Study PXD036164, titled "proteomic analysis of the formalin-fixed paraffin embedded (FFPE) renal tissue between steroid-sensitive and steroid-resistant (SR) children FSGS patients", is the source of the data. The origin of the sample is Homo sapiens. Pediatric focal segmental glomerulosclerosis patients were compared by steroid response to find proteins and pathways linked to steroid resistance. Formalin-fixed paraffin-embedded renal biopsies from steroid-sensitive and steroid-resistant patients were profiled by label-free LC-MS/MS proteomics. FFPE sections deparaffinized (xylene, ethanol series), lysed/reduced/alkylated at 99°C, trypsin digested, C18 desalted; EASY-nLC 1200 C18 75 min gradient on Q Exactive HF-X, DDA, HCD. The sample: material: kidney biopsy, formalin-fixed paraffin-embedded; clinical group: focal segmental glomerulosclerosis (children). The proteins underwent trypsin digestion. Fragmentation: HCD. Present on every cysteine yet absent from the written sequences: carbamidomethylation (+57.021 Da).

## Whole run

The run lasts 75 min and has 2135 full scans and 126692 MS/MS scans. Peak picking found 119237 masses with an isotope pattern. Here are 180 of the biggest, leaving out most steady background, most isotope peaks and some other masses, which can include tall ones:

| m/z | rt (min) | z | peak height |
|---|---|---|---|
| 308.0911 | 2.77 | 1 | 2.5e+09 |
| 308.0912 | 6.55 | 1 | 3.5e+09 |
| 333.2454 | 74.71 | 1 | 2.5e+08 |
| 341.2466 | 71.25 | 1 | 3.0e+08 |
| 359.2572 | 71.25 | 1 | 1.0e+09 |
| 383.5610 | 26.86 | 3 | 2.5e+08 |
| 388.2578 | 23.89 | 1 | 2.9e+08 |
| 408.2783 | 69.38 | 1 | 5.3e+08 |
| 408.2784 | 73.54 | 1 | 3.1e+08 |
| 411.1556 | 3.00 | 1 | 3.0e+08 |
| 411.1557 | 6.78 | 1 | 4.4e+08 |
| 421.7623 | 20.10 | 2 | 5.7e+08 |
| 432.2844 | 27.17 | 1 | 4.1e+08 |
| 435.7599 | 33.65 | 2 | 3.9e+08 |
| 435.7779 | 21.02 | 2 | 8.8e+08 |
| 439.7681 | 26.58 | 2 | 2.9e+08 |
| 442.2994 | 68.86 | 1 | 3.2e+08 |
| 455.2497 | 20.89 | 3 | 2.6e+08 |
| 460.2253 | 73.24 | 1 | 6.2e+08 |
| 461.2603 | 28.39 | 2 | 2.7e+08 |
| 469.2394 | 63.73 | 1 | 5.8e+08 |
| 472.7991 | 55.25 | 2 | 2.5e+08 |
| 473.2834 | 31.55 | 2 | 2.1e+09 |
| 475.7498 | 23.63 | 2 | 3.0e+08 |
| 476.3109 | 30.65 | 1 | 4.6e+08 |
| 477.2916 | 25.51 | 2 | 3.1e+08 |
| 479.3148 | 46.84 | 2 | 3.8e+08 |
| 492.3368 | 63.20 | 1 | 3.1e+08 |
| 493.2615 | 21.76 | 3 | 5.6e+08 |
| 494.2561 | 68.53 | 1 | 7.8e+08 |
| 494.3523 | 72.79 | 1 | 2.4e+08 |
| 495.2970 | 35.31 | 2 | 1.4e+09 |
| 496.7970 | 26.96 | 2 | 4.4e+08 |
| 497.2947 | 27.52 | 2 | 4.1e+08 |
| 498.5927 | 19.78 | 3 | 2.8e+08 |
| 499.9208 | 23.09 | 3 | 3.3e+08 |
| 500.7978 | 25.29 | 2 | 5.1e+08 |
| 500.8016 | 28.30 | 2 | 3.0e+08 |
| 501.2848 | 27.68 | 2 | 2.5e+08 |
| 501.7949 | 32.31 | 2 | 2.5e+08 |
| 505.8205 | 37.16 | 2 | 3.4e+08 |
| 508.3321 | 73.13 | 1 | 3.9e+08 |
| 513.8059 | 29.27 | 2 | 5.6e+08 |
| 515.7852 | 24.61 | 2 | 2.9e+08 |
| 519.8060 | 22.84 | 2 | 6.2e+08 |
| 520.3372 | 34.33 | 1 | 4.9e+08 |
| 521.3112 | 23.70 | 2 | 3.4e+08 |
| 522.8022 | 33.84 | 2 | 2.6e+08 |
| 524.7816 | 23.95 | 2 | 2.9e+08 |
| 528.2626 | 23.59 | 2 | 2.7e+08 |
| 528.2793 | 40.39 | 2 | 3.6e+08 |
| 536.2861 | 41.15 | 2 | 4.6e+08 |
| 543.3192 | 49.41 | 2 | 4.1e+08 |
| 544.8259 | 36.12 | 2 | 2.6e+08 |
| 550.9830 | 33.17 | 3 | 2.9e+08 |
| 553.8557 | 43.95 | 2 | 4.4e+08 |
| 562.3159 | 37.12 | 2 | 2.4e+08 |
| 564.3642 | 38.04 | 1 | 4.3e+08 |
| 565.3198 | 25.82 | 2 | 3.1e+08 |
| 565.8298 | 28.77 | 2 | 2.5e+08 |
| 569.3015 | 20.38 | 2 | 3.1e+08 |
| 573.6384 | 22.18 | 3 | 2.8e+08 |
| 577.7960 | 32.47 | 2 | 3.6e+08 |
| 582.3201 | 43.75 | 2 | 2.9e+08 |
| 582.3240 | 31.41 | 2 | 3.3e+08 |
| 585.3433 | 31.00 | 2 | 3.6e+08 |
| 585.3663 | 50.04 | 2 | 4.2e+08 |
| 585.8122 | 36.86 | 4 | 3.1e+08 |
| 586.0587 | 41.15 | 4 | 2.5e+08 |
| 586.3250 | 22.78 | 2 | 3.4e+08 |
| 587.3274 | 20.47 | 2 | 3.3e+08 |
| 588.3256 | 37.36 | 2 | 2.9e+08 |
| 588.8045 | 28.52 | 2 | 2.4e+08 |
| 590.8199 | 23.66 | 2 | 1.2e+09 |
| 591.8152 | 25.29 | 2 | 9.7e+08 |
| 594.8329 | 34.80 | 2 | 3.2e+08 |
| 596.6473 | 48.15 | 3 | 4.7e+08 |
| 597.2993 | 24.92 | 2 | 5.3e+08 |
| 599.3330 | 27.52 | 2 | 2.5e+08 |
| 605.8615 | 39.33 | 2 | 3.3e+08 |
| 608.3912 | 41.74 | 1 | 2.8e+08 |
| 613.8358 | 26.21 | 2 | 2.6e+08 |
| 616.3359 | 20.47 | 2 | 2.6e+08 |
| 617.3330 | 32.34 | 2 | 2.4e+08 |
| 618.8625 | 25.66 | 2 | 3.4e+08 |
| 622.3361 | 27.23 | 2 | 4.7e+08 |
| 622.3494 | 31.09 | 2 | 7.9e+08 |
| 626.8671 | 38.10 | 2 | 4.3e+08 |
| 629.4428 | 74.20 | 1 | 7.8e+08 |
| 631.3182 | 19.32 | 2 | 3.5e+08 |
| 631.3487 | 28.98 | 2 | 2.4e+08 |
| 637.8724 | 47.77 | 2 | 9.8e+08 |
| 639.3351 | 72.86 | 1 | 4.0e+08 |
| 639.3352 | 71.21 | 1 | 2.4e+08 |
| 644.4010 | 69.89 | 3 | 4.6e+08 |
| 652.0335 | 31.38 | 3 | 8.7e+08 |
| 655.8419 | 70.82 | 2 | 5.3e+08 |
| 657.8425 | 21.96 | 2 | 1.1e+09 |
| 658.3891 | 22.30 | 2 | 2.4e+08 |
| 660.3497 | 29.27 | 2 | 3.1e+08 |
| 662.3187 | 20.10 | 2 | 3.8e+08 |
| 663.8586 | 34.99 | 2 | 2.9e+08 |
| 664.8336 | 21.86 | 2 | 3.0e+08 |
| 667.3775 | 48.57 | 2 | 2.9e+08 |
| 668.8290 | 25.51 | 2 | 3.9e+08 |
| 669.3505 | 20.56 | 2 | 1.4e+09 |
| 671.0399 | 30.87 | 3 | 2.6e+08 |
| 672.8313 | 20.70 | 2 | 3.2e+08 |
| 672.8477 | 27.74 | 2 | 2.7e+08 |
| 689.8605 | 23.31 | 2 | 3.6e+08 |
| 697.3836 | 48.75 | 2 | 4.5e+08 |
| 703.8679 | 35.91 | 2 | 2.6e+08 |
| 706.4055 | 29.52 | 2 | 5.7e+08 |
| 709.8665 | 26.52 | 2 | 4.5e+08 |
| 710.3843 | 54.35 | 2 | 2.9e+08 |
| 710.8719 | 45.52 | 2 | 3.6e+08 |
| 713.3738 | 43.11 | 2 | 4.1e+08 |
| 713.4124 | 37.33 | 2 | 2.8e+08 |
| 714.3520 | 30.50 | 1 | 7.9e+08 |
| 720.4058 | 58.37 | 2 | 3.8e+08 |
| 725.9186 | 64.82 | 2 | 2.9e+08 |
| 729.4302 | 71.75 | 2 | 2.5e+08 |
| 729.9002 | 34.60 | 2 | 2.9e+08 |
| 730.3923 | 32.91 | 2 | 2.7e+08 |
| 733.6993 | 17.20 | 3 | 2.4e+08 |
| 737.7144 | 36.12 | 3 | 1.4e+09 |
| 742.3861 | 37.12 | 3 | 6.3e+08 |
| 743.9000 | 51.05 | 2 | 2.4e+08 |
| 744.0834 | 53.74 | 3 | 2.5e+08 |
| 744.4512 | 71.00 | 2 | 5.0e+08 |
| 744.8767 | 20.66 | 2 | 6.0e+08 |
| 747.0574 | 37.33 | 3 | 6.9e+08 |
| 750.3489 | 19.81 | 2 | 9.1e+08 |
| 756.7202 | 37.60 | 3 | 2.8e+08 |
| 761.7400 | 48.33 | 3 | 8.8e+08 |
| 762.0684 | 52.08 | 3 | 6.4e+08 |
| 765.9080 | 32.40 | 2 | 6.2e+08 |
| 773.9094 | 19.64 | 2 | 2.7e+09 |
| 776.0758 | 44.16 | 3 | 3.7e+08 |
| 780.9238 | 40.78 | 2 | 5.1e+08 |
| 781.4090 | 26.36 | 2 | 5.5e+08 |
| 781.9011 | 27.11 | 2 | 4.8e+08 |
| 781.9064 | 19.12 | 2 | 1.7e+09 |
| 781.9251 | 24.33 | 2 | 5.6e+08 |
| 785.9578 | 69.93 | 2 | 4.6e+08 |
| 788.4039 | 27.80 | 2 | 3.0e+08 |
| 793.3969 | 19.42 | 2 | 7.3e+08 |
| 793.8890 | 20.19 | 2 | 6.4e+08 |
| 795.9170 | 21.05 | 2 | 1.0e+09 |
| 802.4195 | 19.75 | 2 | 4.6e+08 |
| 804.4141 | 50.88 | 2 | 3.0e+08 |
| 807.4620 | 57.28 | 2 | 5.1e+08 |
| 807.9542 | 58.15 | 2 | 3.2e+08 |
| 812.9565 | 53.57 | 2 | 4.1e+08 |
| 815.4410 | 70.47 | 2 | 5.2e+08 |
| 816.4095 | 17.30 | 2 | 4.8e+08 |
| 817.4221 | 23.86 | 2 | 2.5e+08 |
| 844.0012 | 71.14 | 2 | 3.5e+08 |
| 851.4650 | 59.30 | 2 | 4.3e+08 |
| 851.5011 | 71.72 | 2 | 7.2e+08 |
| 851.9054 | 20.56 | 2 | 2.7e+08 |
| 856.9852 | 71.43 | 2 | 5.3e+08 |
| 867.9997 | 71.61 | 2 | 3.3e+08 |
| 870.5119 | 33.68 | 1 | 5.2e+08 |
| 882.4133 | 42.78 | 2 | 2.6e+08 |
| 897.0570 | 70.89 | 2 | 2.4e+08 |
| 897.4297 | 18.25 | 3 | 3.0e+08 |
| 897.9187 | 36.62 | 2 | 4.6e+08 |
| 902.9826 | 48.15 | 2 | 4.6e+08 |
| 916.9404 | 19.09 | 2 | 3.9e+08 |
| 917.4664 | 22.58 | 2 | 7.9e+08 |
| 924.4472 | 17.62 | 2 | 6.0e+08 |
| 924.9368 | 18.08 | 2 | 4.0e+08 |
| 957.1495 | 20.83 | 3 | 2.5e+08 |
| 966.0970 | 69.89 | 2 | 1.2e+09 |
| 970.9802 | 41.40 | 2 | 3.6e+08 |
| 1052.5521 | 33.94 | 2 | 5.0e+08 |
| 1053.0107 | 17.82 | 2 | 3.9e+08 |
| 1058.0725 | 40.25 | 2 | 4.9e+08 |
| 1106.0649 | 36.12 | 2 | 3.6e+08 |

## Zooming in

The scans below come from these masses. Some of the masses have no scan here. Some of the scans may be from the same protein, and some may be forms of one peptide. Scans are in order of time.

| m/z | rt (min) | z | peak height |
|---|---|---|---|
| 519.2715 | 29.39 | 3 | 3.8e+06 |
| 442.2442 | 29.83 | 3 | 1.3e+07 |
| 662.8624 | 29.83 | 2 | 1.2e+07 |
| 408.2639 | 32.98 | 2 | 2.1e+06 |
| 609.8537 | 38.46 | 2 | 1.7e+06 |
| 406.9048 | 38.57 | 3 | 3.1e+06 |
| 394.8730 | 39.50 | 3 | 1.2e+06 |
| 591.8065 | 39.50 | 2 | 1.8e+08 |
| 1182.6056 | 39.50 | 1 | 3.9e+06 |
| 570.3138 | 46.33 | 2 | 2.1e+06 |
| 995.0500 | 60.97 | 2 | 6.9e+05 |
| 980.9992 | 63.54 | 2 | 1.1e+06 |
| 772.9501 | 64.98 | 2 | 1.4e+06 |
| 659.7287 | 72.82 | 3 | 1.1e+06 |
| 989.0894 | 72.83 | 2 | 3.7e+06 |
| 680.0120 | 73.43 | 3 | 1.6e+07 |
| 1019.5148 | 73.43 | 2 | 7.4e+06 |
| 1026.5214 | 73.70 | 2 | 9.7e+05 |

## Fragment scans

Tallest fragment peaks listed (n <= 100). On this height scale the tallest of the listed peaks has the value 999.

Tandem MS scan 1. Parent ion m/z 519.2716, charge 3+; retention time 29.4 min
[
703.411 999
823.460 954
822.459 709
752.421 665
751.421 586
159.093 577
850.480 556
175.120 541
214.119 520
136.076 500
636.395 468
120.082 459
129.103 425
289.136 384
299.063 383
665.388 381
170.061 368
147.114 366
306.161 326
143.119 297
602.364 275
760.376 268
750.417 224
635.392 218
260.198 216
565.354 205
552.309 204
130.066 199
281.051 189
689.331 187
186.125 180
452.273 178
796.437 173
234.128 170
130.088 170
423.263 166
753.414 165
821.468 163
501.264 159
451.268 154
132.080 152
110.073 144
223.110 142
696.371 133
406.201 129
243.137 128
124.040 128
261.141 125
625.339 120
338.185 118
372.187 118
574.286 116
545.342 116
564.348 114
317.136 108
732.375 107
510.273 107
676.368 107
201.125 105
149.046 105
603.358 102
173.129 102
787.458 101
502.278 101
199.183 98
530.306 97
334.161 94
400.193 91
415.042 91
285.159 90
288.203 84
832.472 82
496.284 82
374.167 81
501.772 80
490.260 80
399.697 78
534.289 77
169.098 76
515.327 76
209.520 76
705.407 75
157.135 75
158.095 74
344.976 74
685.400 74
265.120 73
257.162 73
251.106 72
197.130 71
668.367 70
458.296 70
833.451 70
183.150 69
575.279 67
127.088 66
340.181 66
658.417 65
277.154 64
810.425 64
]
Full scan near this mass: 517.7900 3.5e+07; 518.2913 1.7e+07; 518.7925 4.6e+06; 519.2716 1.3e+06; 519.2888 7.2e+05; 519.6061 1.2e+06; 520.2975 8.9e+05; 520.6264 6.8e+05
Identified fragments: 147.114: y1 | 260.198: y2 | 423.263: y3 | 552.309: y4 | 665.388: y5 | 796.437: y6 | 676.368: y11^2+ | 575.279: b5 | 689.331: b6 | 760.376: b7 | 129.103: y1-H2O | 130.088: y1-NH3 | 534.289: y4-H2O | 696.371: b7-CH4SO | 732.375: a7 | 136.076: imm(Y)
Best hit: GM(ox)LK(me)DNAMLEYLK, 0.30; or GM(ox)LKD(me)NAMLEYLK, 0.10; or something else, 0.60
Same sequence; the site is what is uncertain.
From: Ezrin (EZR, P15311), if the peptide is right

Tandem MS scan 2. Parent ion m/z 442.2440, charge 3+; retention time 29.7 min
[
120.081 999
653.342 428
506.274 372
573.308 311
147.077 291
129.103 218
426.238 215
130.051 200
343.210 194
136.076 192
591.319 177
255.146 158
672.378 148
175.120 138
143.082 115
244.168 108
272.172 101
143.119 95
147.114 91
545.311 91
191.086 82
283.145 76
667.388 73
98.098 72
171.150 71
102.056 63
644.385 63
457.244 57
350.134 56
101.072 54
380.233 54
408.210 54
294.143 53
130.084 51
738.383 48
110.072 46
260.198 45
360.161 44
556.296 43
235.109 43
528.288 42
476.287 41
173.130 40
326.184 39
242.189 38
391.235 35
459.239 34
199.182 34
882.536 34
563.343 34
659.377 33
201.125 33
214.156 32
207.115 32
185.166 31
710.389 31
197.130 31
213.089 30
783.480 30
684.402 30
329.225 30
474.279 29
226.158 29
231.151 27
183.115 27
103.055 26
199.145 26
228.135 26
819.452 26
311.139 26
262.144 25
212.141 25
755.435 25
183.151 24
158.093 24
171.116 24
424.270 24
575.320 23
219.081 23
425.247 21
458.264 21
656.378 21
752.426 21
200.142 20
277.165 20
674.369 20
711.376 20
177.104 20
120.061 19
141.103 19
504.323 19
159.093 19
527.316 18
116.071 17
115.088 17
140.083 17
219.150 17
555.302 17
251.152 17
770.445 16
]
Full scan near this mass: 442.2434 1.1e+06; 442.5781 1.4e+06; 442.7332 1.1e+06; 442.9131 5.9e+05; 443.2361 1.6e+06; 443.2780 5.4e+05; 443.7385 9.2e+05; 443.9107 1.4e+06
Identified fragments: none made
Best hit: no confident match

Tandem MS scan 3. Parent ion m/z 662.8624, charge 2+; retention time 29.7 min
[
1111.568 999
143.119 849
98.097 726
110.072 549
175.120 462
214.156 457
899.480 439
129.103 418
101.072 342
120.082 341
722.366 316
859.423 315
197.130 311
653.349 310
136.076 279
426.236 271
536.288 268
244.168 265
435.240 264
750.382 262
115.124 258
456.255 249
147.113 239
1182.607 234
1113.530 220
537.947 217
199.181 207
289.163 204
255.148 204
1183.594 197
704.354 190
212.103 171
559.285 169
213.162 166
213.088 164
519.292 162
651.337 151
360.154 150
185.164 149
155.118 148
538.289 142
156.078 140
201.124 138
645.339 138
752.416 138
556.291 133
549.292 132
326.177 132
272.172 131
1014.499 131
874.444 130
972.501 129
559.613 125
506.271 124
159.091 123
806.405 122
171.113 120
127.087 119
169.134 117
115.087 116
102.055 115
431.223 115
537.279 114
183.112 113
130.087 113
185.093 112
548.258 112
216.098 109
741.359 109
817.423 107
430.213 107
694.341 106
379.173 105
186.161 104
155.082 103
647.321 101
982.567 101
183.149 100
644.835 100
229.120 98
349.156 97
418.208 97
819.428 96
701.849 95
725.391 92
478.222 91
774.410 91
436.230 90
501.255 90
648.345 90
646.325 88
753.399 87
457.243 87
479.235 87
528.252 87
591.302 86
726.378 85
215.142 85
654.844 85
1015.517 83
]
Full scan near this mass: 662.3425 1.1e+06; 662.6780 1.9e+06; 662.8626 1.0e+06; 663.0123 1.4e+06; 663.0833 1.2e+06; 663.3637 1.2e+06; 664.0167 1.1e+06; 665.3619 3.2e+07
Identified fragments: 175.120: y1 | 272.172: y2 | 506.271: y4 | 653.349: y5 | 752.416: y6 | 899.480: y7 | 1014.499: y8 | 1111.568: y9 | 556.291: y9^2+ | 1182.607: y10 | 214.156: b2 | 426.236: b4 | 819.428: b7 | 255.148: y2-NH3 | 326.177: y3-NH3 | 197.130: b2-NH3 | 115.124: a1 | 186.161: a2 | 479.235: internal FYAP | 120.082: imm(F) | 136.076: imm(Y)
Best hit: K(me)APDFVFYAPR, 0.90
From: Ezrin (EZR, P15311) (or a close relative)

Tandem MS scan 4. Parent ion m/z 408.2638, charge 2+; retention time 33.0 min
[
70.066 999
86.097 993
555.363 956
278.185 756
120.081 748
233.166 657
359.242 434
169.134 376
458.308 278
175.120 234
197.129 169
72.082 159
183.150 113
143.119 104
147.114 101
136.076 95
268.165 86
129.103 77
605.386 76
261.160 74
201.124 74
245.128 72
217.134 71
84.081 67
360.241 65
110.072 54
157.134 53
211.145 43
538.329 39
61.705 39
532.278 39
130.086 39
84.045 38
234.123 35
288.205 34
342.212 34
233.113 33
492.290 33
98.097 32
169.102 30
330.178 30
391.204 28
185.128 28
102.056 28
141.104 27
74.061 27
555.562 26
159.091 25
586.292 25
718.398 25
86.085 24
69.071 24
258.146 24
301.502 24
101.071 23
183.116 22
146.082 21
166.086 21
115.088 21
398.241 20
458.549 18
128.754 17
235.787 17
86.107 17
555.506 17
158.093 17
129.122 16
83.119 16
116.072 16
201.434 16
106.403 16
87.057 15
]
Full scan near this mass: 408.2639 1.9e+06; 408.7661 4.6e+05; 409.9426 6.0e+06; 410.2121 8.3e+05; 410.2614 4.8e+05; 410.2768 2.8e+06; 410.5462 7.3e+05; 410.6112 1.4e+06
Identified fragments: 175.120: y1 | 288.205: y2 | 359.242: y3 | 458.308: y4 | 555.363: y5 | 278.185: y5^2+ | 261.160: b2 | 158.093: y1-NH3 | 342.212: y3-NH3 | 538.329: y5-NH3 | 233.166: a2 | 157.134: internal AI-CO | 169.134: internal PV-CO | 185.128: internal AI | 197.129: internal PV | 217.134: internal FP-CO | 245.128: internal FP | 268.165: internal PVA | 70.066: imm(P) | 72.082: imm(V) | 86.097: imm(L/I) | 120.081: imm(F)
Best hit: LFPVAIR, 0.80; or something else, 0.20
From: Cytochrome P450 3A5 (CYP3A5, P20815), if the peptide is right

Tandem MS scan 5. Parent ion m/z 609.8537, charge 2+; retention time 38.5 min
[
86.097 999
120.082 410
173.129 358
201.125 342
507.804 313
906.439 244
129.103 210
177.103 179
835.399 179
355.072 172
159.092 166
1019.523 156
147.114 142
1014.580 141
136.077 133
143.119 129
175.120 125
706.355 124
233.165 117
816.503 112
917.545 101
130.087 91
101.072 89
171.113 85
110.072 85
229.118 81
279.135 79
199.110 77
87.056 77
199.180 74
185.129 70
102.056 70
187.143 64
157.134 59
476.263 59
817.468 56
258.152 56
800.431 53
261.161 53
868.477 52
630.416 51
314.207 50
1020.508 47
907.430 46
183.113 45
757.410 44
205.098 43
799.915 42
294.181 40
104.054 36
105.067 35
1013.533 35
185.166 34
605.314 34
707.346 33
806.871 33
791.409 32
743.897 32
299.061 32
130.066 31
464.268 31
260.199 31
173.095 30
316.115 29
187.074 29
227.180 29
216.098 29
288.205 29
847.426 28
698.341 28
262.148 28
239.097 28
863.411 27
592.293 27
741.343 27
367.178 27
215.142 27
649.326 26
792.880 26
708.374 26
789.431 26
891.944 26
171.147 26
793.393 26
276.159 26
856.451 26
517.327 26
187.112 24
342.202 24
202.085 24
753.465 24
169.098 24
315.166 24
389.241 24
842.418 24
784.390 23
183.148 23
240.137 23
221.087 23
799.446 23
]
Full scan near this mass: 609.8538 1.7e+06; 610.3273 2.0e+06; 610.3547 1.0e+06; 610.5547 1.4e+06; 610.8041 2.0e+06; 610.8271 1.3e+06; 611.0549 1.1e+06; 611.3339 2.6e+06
Identified fragments: none made
Best hit: unknown

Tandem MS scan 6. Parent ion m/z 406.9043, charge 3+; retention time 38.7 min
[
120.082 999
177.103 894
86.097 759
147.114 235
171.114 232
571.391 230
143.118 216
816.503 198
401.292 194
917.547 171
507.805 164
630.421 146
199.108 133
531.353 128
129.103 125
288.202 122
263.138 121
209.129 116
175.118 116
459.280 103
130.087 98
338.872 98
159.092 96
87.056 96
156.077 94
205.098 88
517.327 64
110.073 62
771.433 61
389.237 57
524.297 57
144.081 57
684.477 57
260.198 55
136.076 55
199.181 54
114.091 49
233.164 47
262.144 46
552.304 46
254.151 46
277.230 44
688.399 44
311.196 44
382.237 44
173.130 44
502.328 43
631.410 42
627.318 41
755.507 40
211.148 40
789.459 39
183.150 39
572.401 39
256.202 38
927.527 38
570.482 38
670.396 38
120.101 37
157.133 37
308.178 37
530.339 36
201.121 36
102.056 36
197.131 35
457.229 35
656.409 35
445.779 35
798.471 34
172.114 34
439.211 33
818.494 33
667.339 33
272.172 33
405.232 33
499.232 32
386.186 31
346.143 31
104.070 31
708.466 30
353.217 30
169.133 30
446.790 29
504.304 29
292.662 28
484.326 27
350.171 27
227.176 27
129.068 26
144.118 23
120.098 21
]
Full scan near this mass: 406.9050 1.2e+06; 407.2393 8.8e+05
Identified fragments: none made
Best hit: no confident match

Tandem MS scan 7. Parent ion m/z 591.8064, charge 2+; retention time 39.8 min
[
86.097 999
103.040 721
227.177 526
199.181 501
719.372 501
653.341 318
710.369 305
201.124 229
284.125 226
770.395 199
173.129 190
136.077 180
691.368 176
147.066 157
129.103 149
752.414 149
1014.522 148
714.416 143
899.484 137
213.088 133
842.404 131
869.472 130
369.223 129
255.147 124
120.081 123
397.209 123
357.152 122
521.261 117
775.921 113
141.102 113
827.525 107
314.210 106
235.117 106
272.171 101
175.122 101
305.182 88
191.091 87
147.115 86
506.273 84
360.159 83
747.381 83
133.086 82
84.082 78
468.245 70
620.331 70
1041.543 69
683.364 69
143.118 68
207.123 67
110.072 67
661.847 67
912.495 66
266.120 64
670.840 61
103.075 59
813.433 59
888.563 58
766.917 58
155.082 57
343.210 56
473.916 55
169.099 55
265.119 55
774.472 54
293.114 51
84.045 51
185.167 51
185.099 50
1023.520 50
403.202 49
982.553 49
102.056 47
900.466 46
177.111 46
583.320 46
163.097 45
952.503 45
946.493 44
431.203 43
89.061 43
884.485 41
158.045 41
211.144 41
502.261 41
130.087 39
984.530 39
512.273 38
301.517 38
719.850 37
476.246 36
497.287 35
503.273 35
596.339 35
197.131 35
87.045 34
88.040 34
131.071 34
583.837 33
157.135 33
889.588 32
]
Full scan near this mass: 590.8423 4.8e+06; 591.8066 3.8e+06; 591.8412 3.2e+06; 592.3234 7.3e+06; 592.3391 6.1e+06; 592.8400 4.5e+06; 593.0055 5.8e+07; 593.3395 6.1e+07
Relative to scan 3, the neutral mass is about 142.11 Da lighter. Shared peaks include scan 3's y1, y2, y4, y5, y6, y7 and y8. Moved by the same mass: scan 3's b4 to 284.125 (b3 here).
Identified fragments: 175.122: y1 | 272.171: y2 | 343.210: y3 | 506.273: y4 | 653.341: y5 | 752.414: y6 | 899.484: y7 | 1014.522: y8 | 169.099: b2 | 284.125: b3 | 255.147: y2-NH3 | 141.102: a2 | 88.040: imm(D) | 120.081: imm(F) | 136.077: imm(Y)
Best hit: APDFVFYAPR, 0.99
From: Ezrin (EZR, P15311) (or a close relative)

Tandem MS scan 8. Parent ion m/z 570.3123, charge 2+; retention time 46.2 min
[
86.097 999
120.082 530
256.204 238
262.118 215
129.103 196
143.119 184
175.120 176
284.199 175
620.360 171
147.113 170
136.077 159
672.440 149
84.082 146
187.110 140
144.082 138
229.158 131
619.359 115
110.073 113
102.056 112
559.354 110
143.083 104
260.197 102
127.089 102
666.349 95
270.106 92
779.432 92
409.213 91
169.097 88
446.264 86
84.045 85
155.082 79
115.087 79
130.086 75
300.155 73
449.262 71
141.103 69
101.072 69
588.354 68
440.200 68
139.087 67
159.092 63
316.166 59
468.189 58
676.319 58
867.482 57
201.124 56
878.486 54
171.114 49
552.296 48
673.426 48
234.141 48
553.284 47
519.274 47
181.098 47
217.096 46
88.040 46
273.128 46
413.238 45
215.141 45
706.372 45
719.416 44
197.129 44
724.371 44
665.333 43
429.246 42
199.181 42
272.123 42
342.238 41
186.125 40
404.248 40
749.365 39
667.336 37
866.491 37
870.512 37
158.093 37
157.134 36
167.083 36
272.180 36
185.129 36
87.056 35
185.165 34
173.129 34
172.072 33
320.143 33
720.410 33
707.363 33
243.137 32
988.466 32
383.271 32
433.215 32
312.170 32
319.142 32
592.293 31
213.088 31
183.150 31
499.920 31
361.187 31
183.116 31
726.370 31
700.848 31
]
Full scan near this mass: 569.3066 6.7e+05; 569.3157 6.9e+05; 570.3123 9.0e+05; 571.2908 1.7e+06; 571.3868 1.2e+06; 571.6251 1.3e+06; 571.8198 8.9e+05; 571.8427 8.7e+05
Identified fragments: 147.113: y1 | 234.141: y2 | 404.248: y4 | 519.274: y5 | 666.349: y6 | 779.432: y7 | 878.486: y8 | 262.118: b2 | 361.187: b3 | 129.103: y1-H2O | 130.086: y1-NH3 | 84.082: imm(K-NH3) | 86.097: imm(L/I) | 87.056: imm(N) | 88.040: imm(D) | 120.082: imm(F)
Best hit: FNVLFDGLSK, 0.90
From: Protein VAC14 homolog (VAC14, Q08AM6)

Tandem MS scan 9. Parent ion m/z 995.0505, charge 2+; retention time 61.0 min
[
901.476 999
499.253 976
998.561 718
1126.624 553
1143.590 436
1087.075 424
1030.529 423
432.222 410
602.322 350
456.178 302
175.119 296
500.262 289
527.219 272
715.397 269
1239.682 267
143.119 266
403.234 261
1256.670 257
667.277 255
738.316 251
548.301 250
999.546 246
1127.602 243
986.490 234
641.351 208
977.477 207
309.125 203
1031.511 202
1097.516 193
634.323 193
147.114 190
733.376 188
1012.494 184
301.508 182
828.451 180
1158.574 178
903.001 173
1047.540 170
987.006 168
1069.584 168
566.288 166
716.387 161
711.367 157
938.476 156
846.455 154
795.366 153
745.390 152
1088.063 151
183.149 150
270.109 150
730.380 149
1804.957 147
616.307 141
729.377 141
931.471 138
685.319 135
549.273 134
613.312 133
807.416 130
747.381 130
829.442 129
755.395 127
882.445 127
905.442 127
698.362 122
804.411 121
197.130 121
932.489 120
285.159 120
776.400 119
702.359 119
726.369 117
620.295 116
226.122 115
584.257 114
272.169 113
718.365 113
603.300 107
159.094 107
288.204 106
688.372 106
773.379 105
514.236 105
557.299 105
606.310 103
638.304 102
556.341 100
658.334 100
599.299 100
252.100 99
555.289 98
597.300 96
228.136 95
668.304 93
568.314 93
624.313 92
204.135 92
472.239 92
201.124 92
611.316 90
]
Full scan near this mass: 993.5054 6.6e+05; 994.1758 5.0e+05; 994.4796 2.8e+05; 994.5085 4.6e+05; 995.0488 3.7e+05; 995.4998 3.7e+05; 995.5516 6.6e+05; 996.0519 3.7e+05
Identified fragments: 499.253: y5 | 641.351: y6 | 804.411: y7 | 901.476: y8 | 1143.590: y10 | 1256.670: y11 | 620.295: b6 | 733.376: b7 | 846.455: b8 | 1012.494: y9-H2O | 755.395: y14-H2O^2+ | 828.451: b8-H2O | 829.442: b8-NH3
Best hit: VNTFSALLLEPYK(me)PPSAQ, 0.90
From: ATPase GET3 (GET3, O43681)

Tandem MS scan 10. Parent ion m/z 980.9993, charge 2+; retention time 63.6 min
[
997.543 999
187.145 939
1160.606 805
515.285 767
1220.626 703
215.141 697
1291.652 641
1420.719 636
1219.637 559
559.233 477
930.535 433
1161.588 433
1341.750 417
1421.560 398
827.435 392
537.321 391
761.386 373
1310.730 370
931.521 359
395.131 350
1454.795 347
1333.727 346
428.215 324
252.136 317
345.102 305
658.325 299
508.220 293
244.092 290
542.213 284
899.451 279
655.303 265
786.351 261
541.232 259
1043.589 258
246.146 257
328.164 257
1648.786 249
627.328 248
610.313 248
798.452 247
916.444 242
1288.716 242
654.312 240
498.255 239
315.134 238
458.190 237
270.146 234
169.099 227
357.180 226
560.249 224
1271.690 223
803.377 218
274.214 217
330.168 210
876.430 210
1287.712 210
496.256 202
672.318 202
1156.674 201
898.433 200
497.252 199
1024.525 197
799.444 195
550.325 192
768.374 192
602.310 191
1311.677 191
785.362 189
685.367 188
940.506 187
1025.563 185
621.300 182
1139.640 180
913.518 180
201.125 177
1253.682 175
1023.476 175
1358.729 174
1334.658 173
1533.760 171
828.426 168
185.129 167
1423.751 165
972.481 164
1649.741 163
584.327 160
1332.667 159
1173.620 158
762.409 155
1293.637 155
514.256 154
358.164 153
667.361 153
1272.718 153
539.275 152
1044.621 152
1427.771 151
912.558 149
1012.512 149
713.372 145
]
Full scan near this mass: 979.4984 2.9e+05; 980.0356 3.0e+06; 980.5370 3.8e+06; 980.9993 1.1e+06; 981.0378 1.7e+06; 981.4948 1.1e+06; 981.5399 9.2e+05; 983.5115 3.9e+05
Identified fragments: 274.214: y2 | 550.325: y4 | 827.435: y6 | 940.506: y7 | 997.543: y8 | 1160.606: y9 | 1291.652: y10 | 1533.760: y12 | 1648.786: y13 | 185.129: b2 | 428.215: b4 | 972.481: precursor-NH3^2+
Best hit: IAQDLEMYGINYFEIK(me), 0.70; or IAQDLEMYGINYFE(me)IK, 0.10; or something else, 0.20
Same sequence; the site is what is uncertain.
From: Ezrin (EZR, P15311), if the peptide is right

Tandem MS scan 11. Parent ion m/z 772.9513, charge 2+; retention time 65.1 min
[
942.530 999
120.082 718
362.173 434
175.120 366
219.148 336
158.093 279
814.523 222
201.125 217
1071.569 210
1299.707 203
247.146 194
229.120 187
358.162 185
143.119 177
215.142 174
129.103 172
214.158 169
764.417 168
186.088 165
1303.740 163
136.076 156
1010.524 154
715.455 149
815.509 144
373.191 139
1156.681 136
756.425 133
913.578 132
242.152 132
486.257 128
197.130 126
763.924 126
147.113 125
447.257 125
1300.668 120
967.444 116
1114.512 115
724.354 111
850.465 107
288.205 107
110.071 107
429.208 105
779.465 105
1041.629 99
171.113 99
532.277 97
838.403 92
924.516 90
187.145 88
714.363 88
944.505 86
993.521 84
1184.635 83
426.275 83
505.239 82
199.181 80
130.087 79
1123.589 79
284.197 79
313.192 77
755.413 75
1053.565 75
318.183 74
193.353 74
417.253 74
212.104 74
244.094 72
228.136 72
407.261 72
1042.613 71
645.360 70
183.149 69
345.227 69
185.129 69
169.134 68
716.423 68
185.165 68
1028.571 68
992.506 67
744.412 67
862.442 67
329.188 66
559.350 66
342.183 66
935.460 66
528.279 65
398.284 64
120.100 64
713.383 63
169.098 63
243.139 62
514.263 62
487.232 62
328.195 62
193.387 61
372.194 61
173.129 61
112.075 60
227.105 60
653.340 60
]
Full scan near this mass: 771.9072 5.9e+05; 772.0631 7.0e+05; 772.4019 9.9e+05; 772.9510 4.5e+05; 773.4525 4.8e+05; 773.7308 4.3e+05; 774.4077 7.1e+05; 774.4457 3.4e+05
Identified fragments: 175.120: y1 | 288.205: y2 | 345.227: y3 | 559.350: y5 | 715.455: y6 | 814.523: y7 | 913.578: y8 | 1041.629: y9 | 1156.681: y10 | 1303.740: y11 | 242.152: b2 | 158.093: y1-NH3 | 328.195: y3-NH3 | 372.194: b3-NH3 | 714.363: b6-NH3 | 214.158: a2 | 763.924: precursor-H2O^2+ | 764.417: precursor-NH3^2+ | 284.197: internal IGL | 120.082: imm(F)
Best hit: QLFDQVVK(fo)TIGLR, 0.90
From: Ezrin (EZR, P15311) (or a close relative)

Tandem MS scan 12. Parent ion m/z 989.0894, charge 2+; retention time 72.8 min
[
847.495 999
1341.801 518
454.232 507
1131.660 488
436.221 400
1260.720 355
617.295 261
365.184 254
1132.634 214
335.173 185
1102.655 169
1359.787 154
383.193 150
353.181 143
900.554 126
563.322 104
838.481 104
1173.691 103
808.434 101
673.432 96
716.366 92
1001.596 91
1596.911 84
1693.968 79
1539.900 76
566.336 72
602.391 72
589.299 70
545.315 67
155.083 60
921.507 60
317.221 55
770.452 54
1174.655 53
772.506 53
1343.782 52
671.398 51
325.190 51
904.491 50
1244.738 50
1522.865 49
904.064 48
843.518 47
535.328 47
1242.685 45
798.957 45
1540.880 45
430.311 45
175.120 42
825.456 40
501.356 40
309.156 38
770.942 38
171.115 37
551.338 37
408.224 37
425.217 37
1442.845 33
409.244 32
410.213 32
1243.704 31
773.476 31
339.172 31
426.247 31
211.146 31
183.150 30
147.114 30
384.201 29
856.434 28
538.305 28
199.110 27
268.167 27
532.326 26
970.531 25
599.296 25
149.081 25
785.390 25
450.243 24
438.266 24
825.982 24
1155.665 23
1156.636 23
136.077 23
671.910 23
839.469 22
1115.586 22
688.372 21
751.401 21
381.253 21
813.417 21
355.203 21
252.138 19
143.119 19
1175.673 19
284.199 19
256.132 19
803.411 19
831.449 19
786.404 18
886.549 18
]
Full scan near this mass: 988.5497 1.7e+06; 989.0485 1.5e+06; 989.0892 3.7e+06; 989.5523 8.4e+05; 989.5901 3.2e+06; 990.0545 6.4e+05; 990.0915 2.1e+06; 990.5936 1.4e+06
Identified fragments: 175.120: y1 | 425.217: y3 | 538.305: y4 | 751.401: y6 | 808.434: y7 | 921.507: y8 | 1131.660: y10 | 566.336: y10^2+ | 1244.738: y11 | 1341.801: y12 | 671.398: y12^2+ | 1442.845: y13 | 1539.900: y14 | 770.452: y14^2+ | 1596.911: y15 | 798.957: y15^2+ | 1693.968: y16 | 847.495: y16^2+ | 171.115: b2 | 284.199: b3 | 381.253: b4 | 438.266: b5 | 535.328: b6 | 904.491: y8-NH3 | 1522.865: y14-NH3 | 838.481: y16-H2O^2+ | 143.119: a2 | 252.138: internal PGP | 256.132: internal GPT | 268.167: internal GIP | 325.190: internal GIPG | 409.244: internal PTPL | 563.322: internal PGPTPL | 136.077: imm(Y)
Best hit: LGIPGPTPLPLLGNVLSYR, 0.99
From: Cytochrome P450 3A5 (CYP3A5, P20815)

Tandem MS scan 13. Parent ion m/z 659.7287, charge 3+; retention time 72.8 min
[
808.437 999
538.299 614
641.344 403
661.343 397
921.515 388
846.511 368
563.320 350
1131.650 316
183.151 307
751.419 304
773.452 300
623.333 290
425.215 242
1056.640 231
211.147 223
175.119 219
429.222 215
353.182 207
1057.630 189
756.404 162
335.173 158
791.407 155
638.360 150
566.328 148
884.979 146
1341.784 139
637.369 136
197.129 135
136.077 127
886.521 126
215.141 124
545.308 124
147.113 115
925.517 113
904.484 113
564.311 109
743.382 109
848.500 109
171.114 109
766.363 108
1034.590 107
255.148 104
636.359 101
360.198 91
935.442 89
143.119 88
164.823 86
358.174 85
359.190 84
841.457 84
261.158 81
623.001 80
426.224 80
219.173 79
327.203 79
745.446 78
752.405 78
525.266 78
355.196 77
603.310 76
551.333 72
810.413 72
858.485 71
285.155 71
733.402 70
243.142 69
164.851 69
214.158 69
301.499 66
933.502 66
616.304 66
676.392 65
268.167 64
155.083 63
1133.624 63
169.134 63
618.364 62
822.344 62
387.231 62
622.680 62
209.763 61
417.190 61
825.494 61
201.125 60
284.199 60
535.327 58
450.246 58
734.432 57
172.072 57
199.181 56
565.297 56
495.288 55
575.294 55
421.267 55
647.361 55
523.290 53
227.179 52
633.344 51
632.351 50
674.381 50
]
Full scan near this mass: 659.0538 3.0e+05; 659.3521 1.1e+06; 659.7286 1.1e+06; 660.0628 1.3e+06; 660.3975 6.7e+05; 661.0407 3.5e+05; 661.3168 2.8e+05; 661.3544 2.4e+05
Same neutral mass as scan 12, at another charge and at about the same time. Recurring here: that scan's y3, y4, y6, y7, y8, y10, y10^2+ and y12.
Identified fragments: 175.119: y1 | 425.215: y3 | 538.299: y4 | 637.369: y5 | 751.419: y6 | 808.437: y7 | 921.515: y8 | 1034.590: y9 | 1131.650: y10 | 566.328: y10^2+ | 1341.784: y12 | 171.114: b2 | 284.199: b3 | 535.327: b6 | 636.359: b7 | 846.511: b9 | 1056.640: b11 | 733.402: y6-H2O | 791.407: y7-NH3 | 904.484: y8-NH3 | 618.364: b7-H2O | 143.119: a2 | 268.167: internal GIP | 285.155: internal LGN | 327.203: internal NVL | 353.182: internal PGPT | 563.320: internal PGPTPL | 136.077: imm(Y)
Best hit: LGIPGPTPLPLLGNVLSYR, 0.99
From: Cytochrome P450 3A5 (CYP3A5, P20815)

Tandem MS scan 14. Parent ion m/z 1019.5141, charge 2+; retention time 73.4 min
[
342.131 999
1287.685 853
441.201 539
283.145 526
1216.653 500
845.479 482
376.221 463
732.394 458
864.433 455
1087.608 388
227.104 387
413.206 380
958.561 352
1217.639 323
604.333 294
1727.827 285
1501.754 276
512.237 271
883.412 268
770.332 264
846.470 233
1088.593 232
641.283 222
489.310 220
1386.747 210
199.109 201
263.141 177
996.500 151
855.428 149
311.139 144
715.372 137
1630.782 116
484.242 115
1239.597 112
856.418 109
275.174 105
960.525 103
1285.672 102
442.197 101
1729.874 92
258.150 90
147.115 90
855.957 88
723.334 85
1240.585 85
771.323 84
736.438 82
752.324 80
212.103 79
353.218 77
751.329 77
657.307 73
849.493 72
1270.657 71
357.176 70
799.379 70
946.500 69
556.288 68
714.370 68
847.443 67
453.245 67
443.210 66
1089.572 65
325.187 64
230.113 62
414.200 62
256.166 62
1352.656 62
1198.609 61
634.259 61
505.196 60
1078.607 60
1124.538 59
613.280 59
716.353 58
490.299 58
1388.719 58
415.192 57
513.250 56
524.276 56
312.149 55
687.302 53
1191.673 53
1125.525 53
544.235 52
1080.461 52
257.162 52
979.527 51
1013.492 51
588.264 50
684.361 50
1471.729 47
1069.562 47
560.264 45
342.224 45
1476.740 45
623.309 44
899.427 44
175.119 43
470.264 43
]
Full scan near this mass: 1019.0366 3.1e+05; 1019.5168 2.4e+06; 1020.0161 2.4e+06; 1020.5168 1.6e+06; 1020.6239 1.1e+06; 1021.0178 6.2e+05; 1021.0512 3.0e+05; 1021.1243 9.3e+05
Identified fragments: 147.115: y1 | 275.174: y2 | 376.221: y3 | 489.310: y4 | 604.333: y5 | 732.394: y6 | 845.479: y7 | 958.561: y8 | 1087.608: y9 | 1216.653: y10 | 1287.685: y11 | 1386.747: y12 | 1501.754: y13 | 864.433: y15^2+ | 311.139: b2 | 751.329: b6 | 1080.461: b9 | 257.162: y2-H2O | 258.150: y2-NH3 | 714.370: y6-H2O | 715.372: y6-NH3 | 1198.609: y10-H2O | 1270.657: y11-NH3 | 855.428: y15-H2O^2+ | 634.259: b5-H2O | 283.145: a2 | 723.334: a6 | 199.109: internal PE-CO | 212.103: internal TQ-H2O | 227.104: internal PE | 230.113: internal TQ | 342.131: internal PED | 357.176: internal IQD | 441.201: internal PEDV | 470.264: internal LIQD | 505.196: internal YPED | 512.237: internal PEDVA | 641.283: internal PEDVAE
Best hit: FYPEDVAEELIQDITQK, 0.99
From: Ezrin (EZR, P15311)

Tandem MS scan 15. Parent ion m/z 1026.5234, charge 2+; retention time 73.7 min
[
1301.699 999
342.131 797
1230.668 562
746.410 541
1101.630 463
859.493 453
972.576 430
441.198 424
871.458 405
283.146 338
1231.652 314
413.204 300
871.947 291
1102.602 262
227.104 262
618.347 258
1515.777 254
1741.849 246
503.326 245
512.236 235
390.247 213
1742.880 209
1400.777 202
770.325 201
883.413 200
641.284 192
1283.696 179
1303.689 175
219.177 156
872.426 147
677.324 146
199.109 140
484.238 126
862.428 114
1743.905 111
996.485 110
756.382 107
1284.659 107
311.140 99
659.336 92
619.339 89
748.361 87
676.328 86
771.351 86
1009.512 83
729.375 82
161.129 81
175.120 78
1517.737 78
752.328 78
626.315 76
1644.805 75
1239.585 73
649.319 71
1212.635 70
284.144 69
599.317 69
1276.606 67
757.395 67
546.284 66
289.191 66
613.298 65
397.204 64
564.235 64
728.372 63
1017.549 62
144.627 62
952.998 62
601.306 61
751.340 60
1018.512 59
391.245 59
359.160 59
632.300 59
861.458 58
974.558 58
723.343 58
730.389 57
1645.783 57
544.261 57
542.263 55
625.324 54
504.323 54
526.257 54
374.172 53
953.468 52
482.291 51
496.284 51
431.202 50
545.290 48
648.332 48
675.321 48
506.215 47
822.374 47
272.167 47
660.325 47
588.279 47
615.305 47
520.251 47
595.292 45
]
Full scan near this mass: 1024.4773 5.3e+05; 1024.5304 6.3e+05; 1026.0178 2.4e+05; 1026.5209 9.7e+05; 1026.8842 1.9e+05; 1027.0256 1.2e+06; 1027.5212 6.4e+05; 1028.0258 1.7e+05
Identified fragments: none made
Best hit: unassigned

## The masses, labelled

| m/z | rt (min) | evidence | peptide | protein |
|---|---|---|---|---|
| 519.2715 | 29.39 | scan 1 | GM(ox)LK(me)DNAMLEYLK (only a guess) | EZR, if the peptide is right |
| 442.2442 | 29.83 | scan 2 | not assigned | - |
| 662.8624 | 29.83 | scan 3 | K(me)APDFVFYAPR | EZR (or a close relative) |
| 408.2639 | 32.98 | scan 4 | LFPVAIR (uncertain) | CYP3A5, if the peptide is right |
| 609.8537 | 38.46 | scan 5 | not assigned | - |
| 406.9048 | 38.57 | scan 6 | not assigned | - |
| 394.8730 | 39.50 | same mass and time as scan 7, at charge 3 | APDFVFYAPR | EZR (or a close relative) |
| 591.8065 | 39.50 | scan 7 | APDFVFYAPR | EZR (or a close relative) |
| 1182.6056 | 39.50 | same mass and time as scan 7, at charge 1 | APDFVFYAPR | EZR (or a close relative) |
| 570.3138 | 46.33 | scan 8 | FNVLFDGLSK | VAC14 |
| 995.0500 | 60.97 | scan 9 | VNTFSALLLEPYK(me)PPSAQ | GET3 |
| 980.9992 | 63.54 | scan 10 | IAQDLEMYGINYFEIK(me) (uncertain) | EZR, if the peptide is right |
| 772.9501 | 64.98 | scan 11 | QLFDQVVK(fo)TIGLR | EZR (or a close relative) |
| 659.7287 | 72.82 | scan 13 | LGIPGPTPLPLLGNVLSYR | CYP3A5 |
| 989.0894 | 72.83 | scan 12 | LGIPGPTPLPLLGNVLSYR | CYP3A5 |
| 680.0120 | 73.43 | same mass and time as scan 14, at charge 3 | FYPEDVAEELIQDITQK | EZR |
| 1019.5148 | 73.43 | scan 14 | FYPEDVAEELIQDITQK | EZR |
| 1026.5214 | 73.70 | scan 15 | not assigned | - |

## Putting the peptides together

- Scans 3, 7, 11 and 14: 4 peptides of Ezrin (EZR, P15311). These scans cover residues 28-40, 84-100 and 263-273 of its 586 residues. 3 of the peptides could also come from a close relative. Scans 1 and 10 may belong here too.